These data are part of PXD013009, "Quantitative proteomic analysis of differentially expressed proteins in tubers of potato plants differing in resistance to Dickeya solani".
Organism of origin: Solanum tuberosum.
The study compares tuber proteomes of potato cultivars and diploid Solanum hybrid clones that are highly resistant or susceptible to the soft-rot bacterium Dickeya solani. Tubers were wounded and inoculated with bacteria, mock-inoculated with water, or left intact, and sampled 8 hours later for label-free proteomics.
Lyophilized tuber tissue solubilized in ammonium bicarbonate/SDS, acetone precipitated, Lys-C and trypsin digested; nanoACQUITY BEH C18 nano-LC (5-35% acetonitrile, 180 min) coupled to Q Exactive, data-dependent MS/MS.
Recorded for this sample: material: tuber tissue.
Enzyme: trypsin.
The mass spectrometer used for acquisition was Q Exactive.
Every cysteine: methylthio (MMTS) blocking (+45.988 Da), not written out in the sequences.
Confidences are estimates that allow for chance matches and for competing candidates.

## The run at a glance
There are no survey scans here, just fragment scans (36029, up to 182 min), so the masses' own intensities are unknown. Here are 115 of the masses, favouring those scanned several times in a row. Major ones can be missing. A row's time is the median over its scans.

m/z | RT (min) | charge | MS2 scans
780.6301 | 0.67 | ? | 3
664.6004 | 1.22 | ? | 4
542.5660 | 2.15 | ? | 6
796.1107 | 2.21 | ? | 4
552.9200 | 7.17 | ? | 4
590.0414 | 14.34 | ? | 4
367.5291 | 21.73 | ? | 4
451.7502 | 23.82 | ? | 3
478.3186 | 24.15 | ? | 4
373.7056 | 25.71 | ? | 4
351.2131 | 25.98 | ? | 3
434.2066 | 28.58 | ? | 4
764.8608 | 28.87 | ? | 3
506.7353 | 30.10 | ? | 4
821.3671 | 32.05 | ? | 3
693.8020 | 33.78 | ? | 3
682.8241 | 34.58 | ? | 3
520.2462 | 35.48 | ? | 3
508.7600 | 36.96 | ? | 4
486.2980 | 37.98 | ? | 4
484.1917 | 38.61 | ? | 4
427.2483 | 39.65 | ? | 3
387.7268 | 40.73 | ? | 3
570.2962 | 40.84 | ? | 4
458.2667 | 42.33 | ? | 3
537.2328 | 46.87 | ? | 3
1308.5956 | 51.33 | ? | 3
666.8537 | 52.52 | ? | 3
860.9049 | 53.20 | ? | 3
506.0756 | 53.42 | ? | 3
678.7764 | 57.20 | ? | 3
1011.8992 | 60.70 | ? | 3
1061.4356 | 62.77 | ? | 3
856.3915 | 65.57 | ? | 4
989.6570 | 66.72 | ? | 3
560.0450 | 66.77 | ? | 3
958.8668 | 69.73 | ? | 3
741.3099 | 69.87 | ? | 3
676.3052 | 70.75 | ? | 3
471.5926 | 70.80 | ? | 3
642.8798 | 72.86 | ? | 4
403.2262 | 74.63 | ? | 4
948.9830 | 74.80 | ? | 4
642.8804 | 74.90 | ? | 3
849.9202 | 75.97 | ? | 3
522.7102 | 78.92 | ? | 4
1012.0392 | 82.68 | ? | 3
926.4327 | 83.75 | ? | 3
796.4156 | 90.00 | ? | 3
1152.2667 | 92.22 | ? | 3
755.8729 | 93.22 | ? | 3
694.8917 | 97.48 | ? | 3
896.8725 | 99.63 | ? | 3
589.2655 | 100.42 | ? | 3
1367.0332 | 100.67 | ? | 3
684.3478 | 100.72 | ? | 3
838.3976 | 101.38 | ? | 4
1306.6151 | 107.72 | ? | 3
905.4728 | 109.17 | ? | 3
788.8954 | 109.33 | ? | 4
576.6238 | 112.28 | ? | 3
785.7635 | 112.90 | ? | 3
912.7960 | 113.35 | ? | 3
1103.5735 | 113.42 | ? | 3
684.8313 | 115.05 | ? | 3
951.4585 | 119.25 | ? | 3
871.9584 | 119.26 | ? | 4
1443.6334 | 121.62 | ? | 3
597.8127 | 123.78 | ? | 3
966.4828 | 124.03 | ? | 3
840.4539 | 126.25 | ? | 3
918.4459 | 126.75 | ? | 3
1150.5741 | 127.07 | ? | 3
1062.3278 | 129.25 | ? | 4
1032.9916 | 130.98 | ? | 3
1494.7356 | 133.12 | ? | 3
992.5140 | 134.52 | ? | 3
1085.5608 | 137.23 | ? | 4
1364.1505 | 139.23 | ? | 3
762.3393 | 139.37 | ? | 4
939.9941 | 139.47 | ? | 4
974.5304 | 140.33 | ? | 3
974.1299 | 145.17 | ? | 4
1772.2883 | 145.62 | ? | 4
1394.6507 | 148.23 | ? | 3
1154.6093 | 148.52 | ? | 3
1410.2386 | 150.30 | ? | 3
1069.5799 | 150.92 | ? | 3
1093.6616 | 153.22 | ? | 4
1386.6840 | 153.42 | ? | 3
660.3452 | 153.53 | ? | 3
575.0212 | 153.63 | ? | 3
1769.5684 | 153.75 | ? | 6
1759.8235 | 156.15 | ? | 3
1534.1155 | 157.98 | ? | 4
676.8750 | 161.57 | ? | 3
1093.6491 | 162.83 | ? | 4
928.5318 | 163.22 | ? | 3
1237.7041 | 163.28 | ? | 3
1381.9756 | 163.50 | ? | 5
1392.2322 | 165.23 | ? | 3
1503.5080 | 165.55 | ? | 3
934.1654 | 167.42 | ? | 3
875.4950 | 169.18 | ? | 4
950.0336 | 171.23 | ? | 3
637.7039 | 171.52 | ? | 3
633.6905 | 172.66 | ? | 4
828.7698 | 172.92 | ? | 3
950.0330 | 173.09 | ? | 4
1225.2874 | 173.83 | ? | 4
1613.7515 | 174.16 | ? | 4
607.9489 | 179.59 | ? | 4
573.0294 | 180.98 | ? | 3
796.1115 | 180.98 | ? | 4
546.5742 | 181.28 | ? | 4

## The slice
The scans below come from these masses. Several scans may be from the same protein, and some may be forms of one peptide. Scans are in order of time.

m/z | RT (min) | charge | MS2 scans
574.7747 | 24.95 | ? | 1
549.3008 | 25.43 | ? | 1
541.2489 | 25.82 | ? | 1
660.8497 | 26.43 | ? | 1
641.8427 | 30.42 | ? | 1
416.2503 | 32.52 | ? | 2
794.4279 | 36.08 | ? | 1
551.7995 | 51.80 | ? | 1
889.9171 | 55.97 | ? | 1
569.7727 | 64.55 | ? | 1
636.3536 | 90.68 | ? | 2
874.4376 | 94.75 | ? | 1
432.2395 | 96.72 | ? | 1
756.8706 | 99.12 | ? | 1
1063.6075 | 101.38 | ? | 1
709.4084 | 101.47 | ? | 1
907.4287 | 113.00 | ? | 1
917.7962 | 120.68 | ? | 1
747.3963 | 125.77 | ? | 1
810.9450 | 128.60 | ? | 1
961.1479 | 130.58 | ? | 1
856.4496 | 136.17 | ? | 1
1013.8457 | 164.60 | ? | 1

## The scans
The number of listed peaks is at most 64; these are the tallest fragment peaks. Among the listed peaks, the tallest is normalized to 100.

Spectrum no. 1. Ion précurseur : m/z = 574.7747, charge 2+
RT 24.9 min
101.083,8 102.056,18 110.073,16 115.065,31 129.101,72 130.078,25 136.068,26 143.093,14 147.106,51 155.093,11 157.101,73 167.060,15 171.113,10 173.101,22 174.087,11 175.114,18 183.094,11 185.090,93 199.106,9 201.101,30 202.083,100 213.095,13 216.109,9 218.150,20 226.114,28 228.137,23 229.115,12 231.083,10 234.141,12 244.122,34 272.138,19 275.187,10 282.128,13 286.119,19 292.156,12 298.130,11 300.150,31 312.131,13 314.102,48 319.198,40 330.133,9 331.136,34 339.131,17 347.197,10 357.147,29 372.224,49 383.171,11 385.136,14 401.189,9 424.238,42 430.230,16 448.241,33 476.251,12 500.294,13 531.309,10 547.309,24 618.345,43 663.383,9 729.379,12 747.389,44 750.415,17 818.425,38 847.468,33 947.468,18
Hits:
1. SNEAEAVETAK 0.99
From: E2 ubiquitin-conjugating enzyme (LOC102586208, M1BWW1)
Peak assignments: 202.083 [b2], 129.101 [y1-H2O], 747.389 [y7], 618.345 [y6], 319.198 [y3], 818.425 [y8], 448.241 [y4], 547.309 [y5], 218.150 [y2], 102.056 [E immonium], 947.468 [y9], 430.230 [y4-H2O], 385.136 [b4-NH3], 729.379 [y7-H2O], 174.087 [a2]

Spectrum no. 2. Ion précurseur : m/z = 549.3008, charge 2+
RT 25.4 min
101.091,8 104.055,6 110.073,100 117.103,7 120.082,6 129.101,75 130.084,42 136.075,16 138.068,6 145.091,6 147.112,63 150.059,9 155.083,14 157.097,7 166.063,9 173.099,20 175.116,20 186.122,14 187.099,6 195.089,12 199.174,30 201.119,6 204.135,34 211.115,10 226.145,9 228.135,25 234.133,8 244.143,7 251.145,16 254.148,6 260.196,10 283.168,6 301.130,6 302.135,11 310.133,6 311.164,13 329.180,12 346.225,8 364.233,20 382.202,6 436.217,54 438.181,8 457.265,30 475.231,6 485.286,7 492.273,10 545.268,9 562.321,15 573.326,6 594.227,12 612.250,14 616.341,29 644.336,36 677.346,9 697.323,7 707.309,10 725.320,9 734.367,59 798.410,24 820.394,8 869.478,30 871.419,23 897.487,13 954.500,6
Hits:
1. ILHGDGASSIK 0.99
From: Acetyltransferase component of pyruvate dehydrogenase complex (KY290_032572, A0ABQ7UCJ7)
Peak assignments: 110.073 [H immonium], 129.101 [y1-H2O], 147.112 [y1], 734.367 [y8], 436.217 [y9 2+], 130.084 [y1-NH3], 871.419 [y9], 364.233 [b3], 562.321 [y6], 260.196 [y2], 677.346 [y7], 346.225 [b3-H2O], 820.394 [b9-H2O], 244.143 [y5-H2O 2+]

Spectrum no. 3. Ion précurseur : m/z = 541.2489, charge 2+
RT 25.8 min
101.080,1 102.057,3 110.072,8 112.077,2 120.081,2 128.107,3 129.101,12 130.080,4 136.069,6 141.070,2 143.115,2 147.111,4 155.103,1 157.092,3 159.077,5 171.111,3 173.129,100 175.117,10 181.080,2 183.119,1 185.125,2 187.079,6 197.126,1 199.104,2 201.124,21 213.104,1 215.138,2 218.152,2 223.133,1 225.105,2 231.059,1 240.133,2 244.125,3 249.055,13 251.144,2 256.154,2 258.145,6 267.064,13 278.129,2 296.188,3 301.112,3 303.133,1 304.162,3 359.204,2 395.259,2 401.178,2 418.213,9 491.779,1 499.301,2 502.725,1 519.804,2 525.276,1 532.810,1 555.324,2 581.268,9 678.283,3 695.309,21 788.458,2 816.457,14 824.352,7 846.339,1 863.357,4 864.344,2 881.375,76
Hits:
1. SLGENYNER 0.99
From: Prohibitin (KY290_004771, A0ABQ7WC87)
Peak assignments: 173.129 [a2], 881.375 [y7], 695.309 [y5], 201.124 [b2], 175.117 [y1], 581.268 [y4], 824.352 [y6], 258.145 [b3], 863.357 [y7-H2O], 301.112 [int GEN], 304.162 [y2], 678.283 [y5-NH3], 171.111 [int LG], 864.344 [y7-NH3], 401.178 [y3-NH3], 240.133 [b3-H2O]

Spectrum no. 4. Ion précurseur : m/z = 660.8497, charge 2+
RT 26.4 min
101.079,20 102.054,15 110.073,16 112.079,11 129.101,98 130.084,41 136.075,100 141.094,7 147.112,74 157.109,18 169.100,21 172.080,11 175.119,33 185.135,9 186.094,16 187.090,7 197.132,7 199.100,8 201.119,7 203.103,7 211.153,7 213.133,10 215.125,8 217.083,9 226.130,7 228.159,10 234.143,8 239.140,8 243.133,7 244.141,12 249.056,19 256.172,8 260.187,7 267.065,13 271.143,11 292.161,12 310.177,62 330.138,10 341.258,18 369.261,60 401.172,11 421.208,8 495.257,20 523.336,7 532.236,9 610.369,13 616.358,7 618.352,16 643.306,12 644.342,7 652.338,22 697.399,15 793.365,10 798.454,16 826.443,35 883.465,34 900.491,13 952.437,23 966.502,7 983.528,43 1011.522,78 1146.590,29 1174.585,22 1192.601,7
Hits:
1. RVLPGSSEGQYK 0.99
From: Acetyltransferase component of pyruvate dehydrogenase complex (KY290_032572, A0ABQ7UCJ7)
Peak assignments: 136.075 [Y immonium], 129.101 [y1-H2O], 1011.522 [b10], 147.112 [y1], 310.177 [y2], 369.261 [b3], 983.528 [a10], 826.443 [b8], 883.465 [b9], 1146.590 [y11-H2O], 952.437 [y9], 1174.585 [b11], 652.338 [parent-NH3 2+], 495.257 [y4], 102.054 [E immonium], 697.399 [b7], 610.369 [b6], 217.083 [int SE], 421.208 [y3-NH3], 523.336 [b5]

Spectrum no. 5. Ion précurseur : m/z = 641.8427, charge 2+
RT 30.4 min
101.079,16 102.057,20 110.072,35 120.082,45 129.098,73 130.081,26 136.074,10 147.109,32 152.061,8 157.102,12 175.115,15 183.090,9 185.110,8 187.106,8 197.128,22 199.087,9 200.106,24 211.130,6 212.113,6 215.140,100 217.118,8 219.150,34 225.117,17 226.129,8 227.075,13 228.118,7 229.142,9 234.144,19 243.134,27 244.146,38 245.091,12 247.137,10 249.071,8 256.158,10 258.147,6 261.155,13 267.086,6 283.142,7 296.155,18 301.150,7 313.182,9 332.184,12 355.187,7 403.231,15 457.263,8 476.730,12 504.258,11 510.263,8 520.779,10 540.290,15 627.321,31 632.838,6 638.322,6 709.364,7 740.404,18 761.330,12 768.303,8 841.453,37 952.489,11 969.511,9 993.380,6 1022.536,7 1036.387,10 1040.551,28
Hits:
1. EIAQTISHAANK 0.99
From: Prohibitin (KY290_004771, A0ABQ7WC87)
Peak assignments: 215.140 [a2], 841.453 [y8], 110.072 [H immonium], 627.321 [y6], 1040.551 [y10], 243.134 [b2], 102.057 [a1], 740.404 [y7], 540.290 [y5], 403.231 [y4], 261.155 [y2], 952.489 [y9-NH3], 520.779 [y10 2+], 969.511 [y9], 283.142 [int AQT-H2O], 1022.536 [b10], 301.150 [int AQT], 632.838 [parent-H2O 2+]

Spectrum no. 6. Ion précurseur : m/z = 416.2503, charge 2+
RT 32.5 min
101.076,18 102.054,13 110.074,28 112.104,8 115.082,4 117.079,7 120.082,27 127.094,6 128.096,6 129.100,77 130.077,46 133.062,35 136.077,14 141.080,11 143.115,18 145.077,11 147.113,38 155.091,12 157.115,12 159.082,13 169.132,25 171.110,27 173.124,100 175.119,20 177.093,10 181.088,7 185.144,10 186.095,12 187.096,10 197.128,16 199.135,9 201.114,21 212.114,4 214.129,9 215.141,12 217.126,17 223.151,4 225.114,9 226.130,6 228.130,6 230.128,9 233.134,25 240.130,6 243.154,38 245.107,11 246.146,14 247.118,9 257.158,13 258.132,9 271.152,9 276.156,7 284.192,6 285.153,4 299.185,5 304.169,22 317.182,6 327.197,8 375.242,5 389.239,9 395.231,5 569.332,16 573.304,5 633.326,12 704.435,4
Hits: no peptide assigned

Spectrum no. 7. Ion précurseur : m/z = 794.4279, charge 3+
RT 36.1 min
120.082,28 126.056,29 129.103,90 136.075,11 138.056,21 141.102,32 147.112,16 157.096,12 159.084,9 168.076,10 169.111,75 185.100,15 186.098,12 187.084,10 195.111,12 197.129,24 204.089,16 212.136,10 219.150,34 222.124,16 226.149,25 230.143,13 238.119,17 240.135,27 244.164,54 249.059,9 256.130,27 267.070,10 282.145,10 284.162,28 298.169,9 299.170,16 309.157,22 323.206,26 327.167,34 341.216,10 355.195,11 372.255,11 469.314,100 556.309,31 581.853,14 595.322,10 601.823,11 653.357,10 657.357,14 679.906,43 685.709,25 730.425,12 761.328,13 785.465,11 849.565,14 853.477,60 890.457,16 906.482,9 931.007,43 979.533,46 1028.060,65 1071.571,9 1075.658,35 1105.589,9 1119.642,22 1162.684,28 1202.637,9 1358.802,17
Hits:
1. APASPPPPKEEVAEKPVTPSQPK 0.90
From: Acetyltransferase component of pyruvate dehydrogenase complex (KY290_032572, A0ABQ7UCJ7)
Peak assignments: 129.103 [y1-H2O], 1028.060 [y19 2+], 853.477 [y8], 244.164 [y2], 979.533 [y18 2+], 931.007 [y17 2+], 327.167 [b4], 141.102 [a2], 556.309 [y5], 240.135 [b3], 256.130 [int PAS], 323.206 [int PPK], 309.157 [b4-H2O], 238.119 [int PAS-H2O], 299.170 [a4], 222.124 [b3-H2O], 147.112 [y1], 657.357 [y6], 355.195 [y3-NH3], 282.145 [int SPP], 1071.571 [y20 2+]
Probable second peptide in the scan: KTPVSPEPAVIPPKK, 2+, precursor 794.48. Ions: 469.314 [y4], 1119.642 [b11], 1162.684 [y11], 1358.802 [y13]

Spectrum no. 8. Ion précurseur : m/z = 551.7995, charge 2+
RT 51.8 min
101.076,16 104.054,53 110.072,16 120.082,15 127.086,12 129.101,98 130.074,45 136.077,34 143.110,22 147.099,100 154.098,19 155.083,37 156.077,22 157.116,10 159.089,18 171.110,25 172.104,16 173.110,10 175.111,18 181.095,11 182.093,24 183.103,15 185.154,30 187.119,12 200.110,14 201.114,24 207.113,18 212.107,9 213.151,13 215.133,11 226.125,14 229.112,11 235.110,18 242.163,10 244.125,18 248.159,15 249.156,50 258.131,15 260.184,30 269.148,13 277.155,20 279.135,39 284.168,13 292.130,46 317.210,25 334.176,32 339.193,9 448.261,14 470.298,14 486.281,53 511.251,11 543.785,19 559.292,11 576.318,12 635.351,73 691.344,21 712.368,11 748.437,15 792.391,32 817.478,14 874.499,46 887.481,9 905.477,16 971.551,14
Hits:
1. MPGGGATSALIK 0.65
From: Prohibitin (KY290_004771, A0ABQ7WC87), if the peptide is right
Peak assignments: 129.101 [y1-H2O], 104.054 [M immonium], 486.281 [y11 2+], 874.499 [y10], 258.131 [a3], 971.551 [y11], 817.478 [y9]

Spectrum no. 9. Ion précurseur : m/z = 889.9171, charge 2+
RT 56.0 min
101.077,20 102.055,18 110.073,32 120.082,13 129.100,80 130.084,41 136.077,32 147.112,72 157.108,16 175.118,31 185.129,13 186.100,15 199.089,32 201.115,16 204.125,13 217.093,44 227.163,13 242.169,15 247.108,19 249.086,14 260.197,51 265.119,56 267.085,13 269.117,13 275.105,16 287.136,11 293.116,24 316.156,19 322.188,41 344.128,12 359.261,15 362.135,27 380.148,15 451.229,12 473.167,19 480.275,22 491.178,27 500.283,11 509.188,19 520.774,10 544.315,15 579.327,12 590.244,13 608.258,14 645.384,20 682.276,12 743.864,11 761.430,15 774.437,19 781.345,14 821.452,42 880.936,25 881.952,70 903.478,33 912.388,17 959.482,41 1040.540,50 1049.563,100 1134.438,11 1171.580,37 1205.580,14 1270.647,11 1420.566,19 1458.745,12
Hits:
1. EYSEVMHEETGQVLK 0.99
From: Thiamine biosynthesis protein ThiC variant L1 (LOC102594417, M0ZYC4)
Peak assignments: 147.112 [y1], 265.119 [a2], 260.197 [y2], 1040.540 [y9], 130.084 [y1-NH3], 1171.580 [y10], 903.478 [y8], 136.077 [Y immonium], 110.073 [H immonium], 491.178 [b4-H2O], 362.135 [b3-H2O], 293.116 [b2], 645.384 [y6], 1420.566 [b12], 509.188 [b4], 774.437 [y7], 102.055 [a1], 275.105 [b2-H2O], 359.261 [y3], 380.148 [b3], 608.258 [b5], 590.244 [b5-H2O], 743.864 [y13 2+], 1270.647 [y11], 1134.438 [b9], 287.136 [int TGQ], 520.774 [y9 2+]

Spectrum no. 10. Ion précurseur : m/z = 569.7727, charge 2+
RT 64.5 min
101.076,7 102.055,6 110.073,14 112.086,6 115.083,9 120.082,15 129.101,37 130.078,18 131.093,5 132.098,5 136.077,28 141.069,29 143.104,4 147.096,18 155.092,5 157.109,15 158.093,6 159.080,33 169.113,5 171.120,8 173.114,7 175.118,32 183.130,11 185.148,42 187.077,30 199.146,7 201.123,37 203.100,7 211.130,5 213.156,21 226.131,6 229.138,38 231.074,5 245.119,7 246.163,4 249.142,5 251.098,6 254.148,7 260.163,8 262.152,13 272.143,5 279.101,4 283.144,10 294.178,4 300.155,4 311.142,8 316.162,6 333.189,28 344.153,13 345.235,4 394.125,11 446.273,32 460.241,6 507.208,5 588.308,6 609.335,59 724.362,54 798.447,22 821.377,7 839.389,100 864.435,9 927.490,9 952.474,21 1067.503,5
Hits:
1. ADIDDYLASR 0.99
From: Acetyltransferase component of pyruvate dehydrogenase complex (KY290_032572, A0ABQ7UCJ7)
Peak assignments: 839.389 [y7], 609.335 [y5], 724.362 [y6], 175.118 [y1], 446.273 [y4], 136.077 [Y immonium], 333.189 [y3], 952.474 [y8], 157.109 [y1-H2O], 262.152 [y2], 394.125 [int DDY], 821.377 [y7-H2O], 158.093 [y1-NH3], 316.162 [y3-NH3], 112.086 [R-NH3 immonium], 507.208 [int IDDY], 1067.503 [y9], 300.155 [b3]

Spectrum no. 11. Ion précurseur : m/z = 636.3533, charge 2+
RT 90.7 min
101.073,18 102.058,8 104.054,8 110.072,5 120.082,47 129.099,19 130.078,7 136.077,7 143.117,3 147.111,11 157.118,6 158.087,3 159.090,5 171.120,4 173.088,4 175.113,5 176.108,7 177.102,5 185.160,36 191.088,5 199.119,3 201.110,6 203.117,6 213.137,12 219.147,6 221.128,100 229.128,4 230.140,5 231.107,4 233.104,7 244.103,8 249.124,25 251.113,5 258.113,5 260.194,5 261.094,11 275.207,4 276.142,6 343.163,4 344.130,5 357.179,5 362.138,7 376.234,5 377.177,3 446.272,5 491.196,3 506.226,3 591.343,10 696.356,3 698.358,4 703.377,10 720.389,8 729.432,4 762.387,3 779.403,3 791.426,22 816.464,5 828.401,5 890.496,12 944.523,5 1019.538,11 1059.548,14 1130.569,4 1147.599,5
Hits:
1. VIDGAIGAEWLK 0.90
From: Acetyltransferase component of pyruvate dehydrogenase complex (KY290_032572, A0ABQ7UCJ7)
Peak assignments: 1059.548 [y10], 147.111 [y1], 703.377 [y6], 816.464 [y7], 260.194 [y2], 944.523 [y9], 159.090 [W immonium], 446.272 [y3]

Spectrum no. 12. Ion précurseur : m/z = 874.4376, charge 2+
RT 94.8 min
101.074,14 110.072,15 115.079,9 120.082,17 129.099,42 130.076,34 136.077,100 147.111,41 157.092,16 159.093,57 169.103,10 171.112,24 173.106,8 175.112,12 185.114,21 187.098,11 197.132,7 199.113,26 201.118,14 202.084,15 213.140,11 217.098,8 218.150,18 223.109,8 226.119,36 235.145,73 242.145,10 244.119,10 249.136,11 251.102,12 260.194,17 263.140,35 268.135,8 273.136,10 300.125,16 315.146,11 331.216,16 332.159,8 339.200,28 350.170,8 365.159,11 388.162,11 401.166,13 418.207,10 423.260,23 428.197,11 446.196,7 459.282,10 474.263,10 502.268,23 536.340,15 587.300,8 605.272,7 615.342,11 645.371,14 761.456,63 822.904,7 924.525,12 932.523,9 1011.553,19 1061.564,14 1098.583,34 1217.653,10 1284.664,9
Hits:
1. VYSNWSSYPQLYIK 0.99
From: Thioredoxin domain-containing protein (KY290_016019, A0ABQ7VUB6)
Peak assignments: 136.077 [Y immonium], 235.145 [a2], 761.456 [y6], 159.093 [W immonium], 147.111 [y1], 226.119 [int PQ], 263.140 [b2], 1098.583 [y9], 339.200 [int PQL], 423.260 [y3], 502.268 [int YPQL], 1011.553 [y8], 260.194 [y2], 202.084 [int SN], 536.340 [y4], 924.525 [y7], 251.102 [int YS], 388.162 [int SNW], 1284.664 [y10], 223.109 [int YS-CO], 350.170 [b3], 332.159 [b3-H2O]

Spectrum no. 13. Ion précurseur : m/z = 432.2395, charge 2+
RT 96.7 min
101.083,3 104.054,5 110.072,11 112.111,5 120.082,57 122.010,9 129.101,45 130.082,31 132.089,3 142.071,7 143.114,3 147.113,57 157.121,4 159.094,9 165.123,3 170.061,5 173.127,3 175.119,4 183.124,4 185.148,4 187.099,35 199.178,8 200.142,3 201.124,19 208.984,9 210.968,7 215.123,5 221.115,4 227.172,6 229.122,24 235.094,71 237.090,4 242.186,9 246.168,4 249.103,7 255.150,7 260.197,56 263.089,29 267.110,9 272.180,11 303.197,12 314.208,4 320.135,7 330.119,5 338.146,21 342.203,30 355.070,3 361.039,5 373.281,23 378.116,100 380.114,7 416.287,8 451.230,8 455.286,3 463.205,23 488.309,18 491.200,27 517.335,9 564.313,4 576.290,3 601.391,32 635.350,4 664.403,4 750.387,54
Hits:
1. ICLDILK 0.99
From: E2 ubiquitin-conjugating enzyme (LOC102586208, M1BWW1)
Peak assignments: 378.116 [int CLD], 235.094 [a2], 147.113 [y1], 260.197 [y2], 750.387 [y6], 129.101 [y1-H2O], 601.391 [y5], 342.203 [int LDI], 263.089 [b2], 491.200 [b4], 463.205 [a4], 373.281 [y3], 488.309 [y4], 242.186 [y2-H2O], 455.286 [int LDIL]

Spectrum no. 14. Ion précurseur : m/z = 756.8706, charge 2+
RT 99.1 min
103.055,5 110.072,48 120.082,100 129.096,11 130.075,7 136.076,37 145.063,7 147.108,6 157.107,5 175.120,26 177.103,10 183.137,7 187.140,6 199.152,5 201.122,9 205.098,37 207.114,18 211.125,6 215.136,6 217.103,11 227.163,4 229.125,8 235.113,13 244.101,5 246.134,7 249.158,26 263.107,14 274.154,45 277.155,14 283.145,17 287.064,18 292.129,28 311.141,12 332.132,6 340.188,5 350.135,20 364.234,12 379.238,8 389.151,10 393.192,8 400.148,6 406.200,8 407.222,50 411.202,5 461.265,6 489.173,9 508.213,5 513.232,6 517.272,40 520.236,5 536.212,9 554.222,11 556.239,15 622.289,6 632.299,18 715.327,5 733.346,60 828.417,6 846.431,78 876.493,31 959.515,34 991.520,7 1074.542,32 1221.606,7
Hits:
1. FGSFDILTDNEVR 0.99
From: Thioredoxin domain-containing protein (KY290_016019, A0ABQ7VUB6)
Peak assignments: 120.082 [F immonium], 846.431 [y7], 733.346 [y6], 517.272 [y4], 205.098 [b2], 959.515 [y8], 1074.542 [y9], 292.129 [b3], 175.120 [y1], 350.135 [int SFD], 632.299 [y5], 554.222 [b5], 177.103 [a2], 536.212 [b5-H2O], 1221.606 [y10], 828.417 [y7-H2O], 157.107 [y1-H2O]

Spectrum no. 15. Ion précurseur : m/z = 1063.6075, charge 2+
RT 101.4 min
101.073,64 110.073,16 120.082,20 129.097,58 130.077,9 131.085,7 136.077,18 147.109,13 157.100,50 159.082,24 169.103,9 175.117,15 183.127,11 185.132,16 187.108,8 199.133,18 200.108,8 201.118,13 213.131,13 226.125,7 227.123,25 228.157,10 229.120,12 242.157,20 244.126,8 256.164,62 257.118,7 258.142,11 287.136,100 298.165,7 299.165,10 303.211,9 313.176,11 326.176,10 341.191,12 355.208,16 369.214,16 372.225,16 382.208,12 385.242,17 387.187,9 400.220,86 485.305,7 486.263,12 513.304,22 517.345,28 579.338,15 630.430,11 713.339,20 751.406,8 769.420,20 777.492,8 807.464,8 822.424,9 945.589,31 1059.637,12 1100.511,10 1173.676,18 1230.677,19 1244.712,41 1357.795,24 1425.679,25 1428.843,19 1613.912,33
Hits:
1. SAQLIGQAIANNPAFITLRK 0.99
From: Prohibitin (KY290_004771, A0ABQ7WC87)
Peak assignments: 287.136 [b3], 400.220 [b4], 101.073 [Q immonium], 256.164 [int AIA], 1244.712 [y11], 1613.912 [y15], 945.589 [y8], 517.345 [y4], 1357.795 [y12], 513.304 [b5], 120.082 [F immonium], 769.420 [b8], 1428.843 [y13], 1173.676 [y10], 372.225 [a4], 1059.637 [y9], 382.208 [b4-H2O], 630.430 [y5], 303.211 [y2], 751.406 [b8-H2O], 777.492 [y6], 807.464 [y15 2+], 485.305 [a5]

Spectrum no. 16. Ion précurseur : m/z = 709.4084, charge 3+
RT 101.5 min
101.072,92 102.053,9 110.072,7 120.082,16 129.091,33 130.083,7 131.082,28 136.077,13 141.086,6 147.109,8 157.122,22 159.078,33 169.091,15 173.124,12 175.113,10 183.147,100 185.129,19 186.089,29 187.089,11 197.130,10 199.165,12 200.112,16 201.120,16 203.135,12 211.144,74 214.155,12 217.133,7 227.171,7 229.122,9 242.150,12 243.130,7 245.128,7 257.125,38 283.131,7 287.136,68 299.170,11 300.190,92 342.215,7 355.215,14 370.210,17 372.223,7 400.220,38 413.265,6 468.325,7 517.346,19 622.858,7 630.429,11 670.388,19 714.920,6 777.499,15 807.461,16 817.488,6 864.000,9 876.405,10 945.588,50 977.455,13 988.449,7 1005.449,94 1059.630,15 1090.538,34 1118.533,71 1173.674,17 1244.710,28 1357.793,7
The same neutral mass as scan 15, in a different charge state and at about the same time. The peaks in common include that scan's y5, y6, y8, y9, y10, y11, y12 and y15 2+.
Hits:
1. SAQLIGQAIANNPAFITLRK 0.99
From: Prohibitin (KY290_004771, A0ABQ7WC87)
Peak assignments: 101.072 [Q immonium], 287.136 [b3], 945.588 [y8], 257.125 [int GQA], 400.220 [b4], 159.078 [b2], 131.082 [a2], 1244.710 [y11], 517.346 [y4], 1173.674 [y10], 370.210 [int IGQA], 120.082 [F immonium], 807.461 [y15 2+], 777.499 [y6], 1059.630 [y9], 630.429 [y5], 299.170 [int IGQ], 864.000 [y16 2+], 372.223 [a4], 1357.793 [y12], 622.858 [y11 2+], 714.920 [y13 2+]

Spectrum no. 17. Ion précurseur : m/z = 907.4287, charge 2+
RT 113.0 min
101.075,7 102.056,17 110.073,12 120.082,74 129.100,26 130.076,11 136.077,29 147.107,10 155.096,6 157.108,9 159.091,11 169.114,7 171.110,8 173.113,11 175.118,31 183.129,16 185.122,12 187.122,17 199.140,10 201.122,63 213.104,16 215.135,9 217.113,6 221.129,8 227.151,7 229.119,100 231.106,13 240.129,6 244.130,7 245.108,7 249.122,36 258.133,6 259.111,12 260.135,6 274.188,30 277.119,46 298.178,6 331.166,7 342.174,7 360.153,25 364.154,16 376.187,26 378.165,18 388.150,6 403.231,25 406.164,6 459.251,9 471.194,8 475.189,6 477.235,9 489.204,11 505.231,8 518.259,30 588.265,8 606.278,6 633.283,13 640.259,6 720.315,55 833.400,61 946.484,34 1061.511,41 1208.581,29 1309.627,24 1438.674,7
Hits:
1. VEFETFDILSDDEVR 0.99
From: Thioredoxin domain-containing protein (KY290_016019, A0ABQ7VUB6)
Peak assignments: 229.119 [b2], 120.082 [F immonium], 201.122 [a2], 833.400 [y7], 720.315 [y6], 277.119 [int EF], 1061.511 [y9], 249.122 [int TF], 946.484 [y8], 175.118 [y1], 274.188 [y2], 518.259 [y4], 1208.581 [y10], 376.187 [b3], 403.231 [y3], 360.153 [int FET-H2O], 1309.627 [y11], 378.165 [int FET], 102.056 [E immonium], 633.283 [y5], 477.235 [a4], 157.108 [y1-H2O], 221.129 [int TF-CO], 588.265 [b5-H2O], 505.231 [b4], 1438.674 [y12], 406.164 [int EFE], 606.278 [b5], 388.150 [int EFE-H2O]

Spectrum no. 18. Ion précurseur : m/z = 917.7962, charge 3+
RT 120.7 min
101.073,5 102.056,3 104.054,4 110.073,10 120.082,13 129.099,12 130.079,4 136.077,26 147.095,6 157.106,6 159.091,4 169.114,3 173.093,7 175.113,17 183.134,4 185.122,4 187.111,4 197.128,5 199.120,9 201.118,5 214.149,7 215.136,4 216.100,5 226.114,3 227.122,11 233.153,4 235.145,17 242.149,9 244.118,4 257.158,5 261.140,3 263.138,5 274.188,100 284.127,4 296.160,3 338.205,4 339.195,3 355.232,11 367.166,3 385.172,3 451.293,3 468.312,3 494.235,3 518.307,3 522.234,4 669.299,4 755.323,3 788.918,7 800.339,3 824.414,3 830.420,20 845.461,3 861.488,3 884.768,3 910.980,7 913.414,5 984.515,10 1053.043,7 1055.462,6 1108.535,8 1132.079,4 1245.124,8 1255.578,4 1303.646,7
Hits:
1. VYPEGTHFMIPWFERPVIYDVR 0.90
From: Prohibitin (KY290_004771, A0ABQ7WC87)
Peak assignments: 274.188 [y2], 136.077 [Y immonium], 830.420 [y20 3+], 235.145 [a2], 120.082 [F immonium], 110.073 [H immonium], 984.515 [y15 2+], 1245.124 [y20 2+], 788.918 [y12 2+], 910.980 [y14 2+], 1053.043 [y16 2+], 263.138 [b2], 913.414 [b8-H2O], 257.158 [y2-NH3], 197.128 [int PV], 522.234 [int PEGTH], 284.127 [int PEG], 159.091 [W immonium], 1132.079 [y18 2+], 104.054 [M immonium], 669.299 [int PEGTHF], 385.172 [int PEGT], 861.488 [y7], 102.056 [E immonium], 845.461 [y13 2+]

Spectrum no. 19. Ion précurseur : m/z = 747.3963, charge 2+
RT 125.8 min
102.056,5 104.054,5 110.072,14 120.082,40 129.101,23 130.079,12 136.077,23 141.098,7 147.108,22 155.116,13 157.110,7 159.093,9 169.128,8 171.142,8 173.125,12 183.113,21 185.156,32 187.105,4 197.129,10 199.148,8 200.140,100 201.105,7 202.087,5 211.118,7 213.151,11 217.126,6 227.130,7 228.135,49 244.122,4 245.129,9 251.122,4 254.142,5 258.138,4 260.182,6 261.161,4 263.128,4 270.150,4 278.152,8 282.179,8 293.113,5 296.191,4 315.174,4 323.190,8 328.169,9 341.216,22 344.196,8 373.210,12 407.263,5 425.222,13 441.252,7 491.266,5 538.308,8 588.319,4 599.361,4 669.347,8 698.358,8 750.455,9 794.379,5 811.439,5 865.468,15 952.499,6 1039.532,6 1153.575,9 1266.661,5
Hits:
1. NLLNSSPVMLFMK 0.99
From: Thioredoxin domain-containing protein (KY290_016019, A0ABQ7VUB6)
Peak assignments: 200.140 [a2], 228.135 [b2], 120.082 [F immonium], 341.216 [b3], 865.468 [y7], 425.222 [y3], 197.129 [int PV], 1153.575 [y10], 328.169 [int PVM], 669.347 [y5], 278.152 [y2], 538.308 [y4], 441.252 [int PVML], 1039.532 [y9], 952.499 [y8], 1266.661 [y11], 491.266 [int VMLF], 104.054 [M immonium], 588.319 [int PVMLF], 261.161 [int LF]

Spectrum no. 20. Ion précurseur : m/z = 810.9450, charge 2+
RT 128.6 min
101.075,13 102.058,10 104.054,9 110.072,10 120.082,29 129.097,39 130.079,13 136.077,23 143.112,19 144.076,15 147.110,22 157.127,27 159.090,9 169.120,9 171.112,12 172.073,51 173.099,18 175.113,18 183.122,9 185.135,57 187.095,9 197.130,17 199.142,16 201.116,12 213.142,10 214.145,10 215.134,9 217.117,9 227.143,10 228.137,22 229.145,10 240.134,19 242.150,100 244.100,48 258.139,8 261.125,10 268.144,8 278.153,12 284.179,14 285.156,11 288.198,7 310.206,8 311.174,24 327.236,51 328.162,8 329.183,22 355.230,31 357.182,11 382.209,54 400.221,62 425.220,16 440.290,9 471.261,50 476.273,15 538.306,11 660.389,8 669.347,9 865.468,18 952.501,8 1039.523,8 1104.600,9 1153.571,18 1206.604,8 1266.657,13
Hits:
1. LAGLINSSPVMLFMK 0.99
From: Thioredoxin domain-containing protein (KY290_016019, A0ABQ7VUB6)
Peak assignments: 242.150 [b3], 327.236 [a4], 355.230 [b4], 120.082 [F immonium], 147.110 [y1], 865.468 [y7], 1153.571 [y10], 425.220 [y3], 1266.657 [y11], 278.153 [y2], 538.306 [y4], 261.125 [y2-NH3], 104.054 [M immonium], 669.347 [y5], 952.501 [y8], 1039.523 [y9]

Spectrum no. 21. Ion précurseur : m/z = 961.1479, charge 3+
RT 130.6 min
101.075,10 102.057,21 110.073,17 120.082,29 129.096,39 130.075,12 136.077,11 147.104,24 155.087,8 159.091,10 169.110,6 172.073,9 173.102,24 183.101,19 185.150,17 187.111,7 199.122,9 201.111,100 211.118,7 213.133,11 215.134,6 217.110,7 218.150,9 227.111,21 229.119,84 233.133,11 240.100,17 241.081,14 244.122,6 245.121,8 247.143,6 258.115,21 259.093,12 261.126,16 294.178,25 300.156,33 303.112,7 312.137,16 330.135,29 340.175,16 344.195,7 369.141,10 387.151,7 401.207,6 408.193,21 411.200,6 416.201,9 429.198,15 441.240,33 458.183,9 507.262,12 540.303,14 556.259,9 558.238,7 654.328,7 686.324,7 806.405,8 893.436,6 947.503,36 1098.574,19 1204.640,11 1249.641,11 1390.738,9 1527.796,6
Hits:
1. VEAEEQPEISELHSVSAVPYFVFFK 0.90
From: Thioredoxin domain-containing protein (KY290_016019, A0ABQ7VUB6)
Peak assignments: 229.119 [b2], 947.503 [y7], 300.156 [b3], 120.082 [F immonium], 294.178 [y2], 408.193 [int PYF], 1098.574 [y19 2+], 110.073 [H immonium], 429.198 [b4], 507.262 [int VPYF], 136.077 [Y immonium], 1204.640 [y10], 369.141 [int EEQ-H2O], 556.259 [int PEISE], 1390.738 [y12], 387.151 [int EEQ], 558.238 [b5], 654.328 [int PYFVF], 344.195 [y5 2+], 1527.796 [y13], 411.200 [int HSVS]

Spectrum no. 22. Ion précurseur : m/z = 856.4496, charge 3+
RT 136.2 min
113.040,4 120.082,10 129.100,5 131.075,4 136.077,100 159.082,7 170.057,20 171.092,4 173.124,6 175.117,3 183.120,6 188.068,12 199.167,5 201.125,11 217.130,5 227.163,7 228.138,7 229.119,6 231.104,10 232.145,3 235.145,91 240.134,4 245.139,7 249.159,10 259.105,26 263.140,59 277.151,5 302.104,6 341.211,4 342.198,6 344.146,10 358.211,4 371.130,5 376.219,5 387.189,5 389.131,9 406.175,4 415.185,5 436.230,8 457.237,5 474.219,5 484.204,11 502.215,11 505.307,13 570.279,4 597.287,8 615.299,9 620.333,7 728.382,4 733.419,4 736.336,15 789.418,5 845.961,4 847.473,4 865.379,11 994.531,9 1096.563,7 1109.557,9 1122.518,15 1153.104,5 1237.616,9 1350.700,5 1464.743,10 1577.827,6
Hits:
1. VYLSADDLLLNLQDFNLDTTRK 0.99
From: Prohibitin (KY290_004771, A0ABQ7WC87)
Peak assignments: 136.077 [Y immonium], 235.145 [a2], 263.140 [b2], 505.307 [y4], 201.125 [int LS], 120.082 [F immonium], 344.146 [int DDL], 1464.743 [y12], 1237.616 [y10], 994.531 [y8], 1109.557 [y9], 389.131 [int SADD], 620.333 [y5], 1096.563 [y19 2+], 229.119 [int DL], 1577.827 [y13], 387.189 [int LSAD], 376.219 [b3], 789.418 [y13 2+], 1350.700 [y11], 1153.104 [y20 2+], 415.185 [int ADDL], 733.419 [y6], 845.961 [y14 2+], 358.211 [b3-H2O]

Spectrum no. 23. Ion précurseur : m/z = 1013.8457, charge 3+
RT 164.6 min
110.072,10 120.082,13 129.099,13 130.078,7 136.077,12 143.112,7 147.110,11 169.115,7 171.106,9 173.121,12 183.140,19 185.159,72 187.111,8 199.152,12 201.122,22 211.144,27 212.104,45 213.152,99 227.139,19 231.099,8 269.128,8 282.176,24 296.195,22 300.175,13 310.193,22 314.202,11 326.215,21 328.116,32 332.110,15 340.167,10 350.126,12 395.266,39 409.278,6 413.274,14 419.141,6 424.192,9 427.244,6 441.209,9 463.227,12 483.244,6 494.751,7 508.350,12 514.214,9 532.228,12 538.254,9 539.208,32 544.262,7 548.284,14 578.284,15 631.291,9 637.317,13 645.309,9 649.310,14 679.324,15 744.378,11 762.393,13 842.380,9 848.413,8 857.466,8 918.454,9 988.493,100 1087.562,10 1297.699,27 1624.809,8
Hits:
1. VLLSICSLLTDPNPDDPLVPEIAHMYK 0.90
From: a variant or close relative of E2 ubiquitin-conjugating enzyme (LOC102586208, M1BWW1)
Peak assignments: 988.493 [y8], 395.266 [b4-H2O], 539.208 [int PNPDD], 328.116 [int PDD], 1297.699 [y11], 578.284 [y4], 679.324 [int PEIAHM], 413.274 [b4], 649.310 [y5], 548.284 [int PEIAH], 762.393 [b7], 637.317 [int PDDPLV], 136.077 [Y immonium], 508.350 [b5-H2O], 147.110 [y1], 744.378 [b7-H2O], 110.072 [H immonium], 1087.562 [y9], 441.209 [y3], 424.192 [y3-NH3], 538.254 [int PDDPL], 918.454 [y16 2+], 857.466 [b8-H2O], 1624.809 [y14], 494.751 [y8 2+]

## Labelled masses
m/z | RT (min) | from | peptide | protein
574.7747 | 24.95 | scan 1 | SNEAEAVETAK | E2 ubiquitin-conjugating enzyme (M1BWW1)
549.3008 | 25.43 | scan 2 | ILHGDGASSIK | Acetyltransferase component of pyruvate dehydrogenase complex (A0ABQ7UCJ7)
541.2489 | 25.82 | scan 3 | SLGENYNER | Prohibitin (A0ABQ7WC87)
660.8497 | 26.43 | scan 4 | RVLPGSSEGQYK | Acetyltransferase component of pyruvate dehydrogenase complex (A0ABQ7UCJ7)
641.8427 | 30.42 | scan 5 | EIAQTISHAANK | Prohibitin (A0ABQ7WC87)
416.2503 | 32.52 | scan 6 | unknown | -
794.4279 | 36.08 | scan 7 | APASPPPPKEEVAEKPVTPSQPK | Acetyltransferase component of pyruvate dehydrogenase complex (A0ABQ7UCJ7)
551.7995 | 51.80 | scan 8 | MPGGGATSALIK (uncertain) | Prohibitin (A0ABQ7WC87), if the peptide is right
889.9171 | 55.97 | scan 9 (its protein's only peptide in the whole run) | EYSEVMHEETGQVLK | Thiamine biosynthesis protein ThiC variant L1 (M0ZYC4) (rests on one peptide)
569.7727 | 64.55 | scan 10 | ADIDDYLASR | Acetyltransferase component of pyruvate dehydrogenase complex (A0ABQ7UCJ7)
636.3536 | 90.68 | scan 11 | VIDGAIGAEWLK | Acetyltransferase component of pyruvate dehydrogenase complex (A0ABQ7UCJ7)
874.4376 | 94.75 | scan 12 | VYSNWSSYPQLYIK | Thioredoxin domain-containing protein (A0ABQ7VUB6)
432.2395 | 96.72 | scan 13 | ICLDILK | E2 ubiquitin-conjugating enzyme (M1BWW1)
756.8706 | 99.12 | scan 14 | FGSFDILTDNEVR | Thioredoxin domain-containing protein (A0ABQ7VUB6)
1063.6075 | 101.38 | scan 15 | SAQLIGQAIANNPAFITLRK | Prohibitin (A0ABQ7WC87)
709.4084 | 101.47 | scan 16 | SAQLIGQAIANNPAFITLRK | Prohibitin (A0ABQ7WC87)
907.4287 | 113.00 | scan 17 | VEFETFDILSDDEVR | Thioredoxin domain-containing protein (A0ABQ7VUB6)
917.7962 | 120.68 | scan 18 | VYPEGTHFMIPWFERPVIYDVR | Prohibitin (A0ABQ7WC87)
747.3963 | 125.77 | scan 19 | NLLNSSPVMLFMK | Thioredoxin domain-containing protein (A0ABQ7VUB6)
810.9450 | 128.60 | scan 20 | LAGLINSSPVMLFMK | Thioredoxin domain-containing protein (A0ABQ7VUB6)
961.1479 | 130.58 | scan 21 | VEAEEQPEISELHSVSAVPYFVFFK | Thioredoxin domain-containing protein (A0ABQ7VUB6)
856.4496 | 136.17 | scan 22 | VYLSADDLLLNLQDFNLDTTRK | Prohibitin (A0ABQ7WC87)
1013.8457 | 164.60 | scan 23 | VLLSICSLLTDPNPDDPLVPEIAHMYK | a variant or close relative of E2 ubiquitin-conjugating enzyme (M1BWW1)

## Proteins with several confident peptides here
- Scans 1, 13 and 23: 3 peptides of E2 ubiquitin-conjugating enzyme (LOC102586208, M1BWW1) or of its close relatives.
- Scans 2, 4, 7, 10 and 11: 5 peptides of Acetyltransferase component of pyruvate dehydrogenase complex (KY290_032572, A0ABQ7UCJ7). These scans cover residues 188-198, 232-254, 296-305, 501-512 and 527-538 of its 552 residues.
- Scans 3, 5, 15, 16, 18 and 22: 5 peptides of Prohibitin (KY290_004771, A0ABQ7WC87). These scans cover residues 60-81, 120-128, 231-250 and 256-289 of its 289 residues. Scan 8 may belong here too.
- Scans 12, 14, 17, 19, 20 and 21: 6 peptides of Thioredoxin domain-containing protein (KY290_016019, A0ABQ7VUB6). These scans cover residues 60-84, 198-210, 290-304, 327-341, 346-359 and 399-411 of its 491 residues.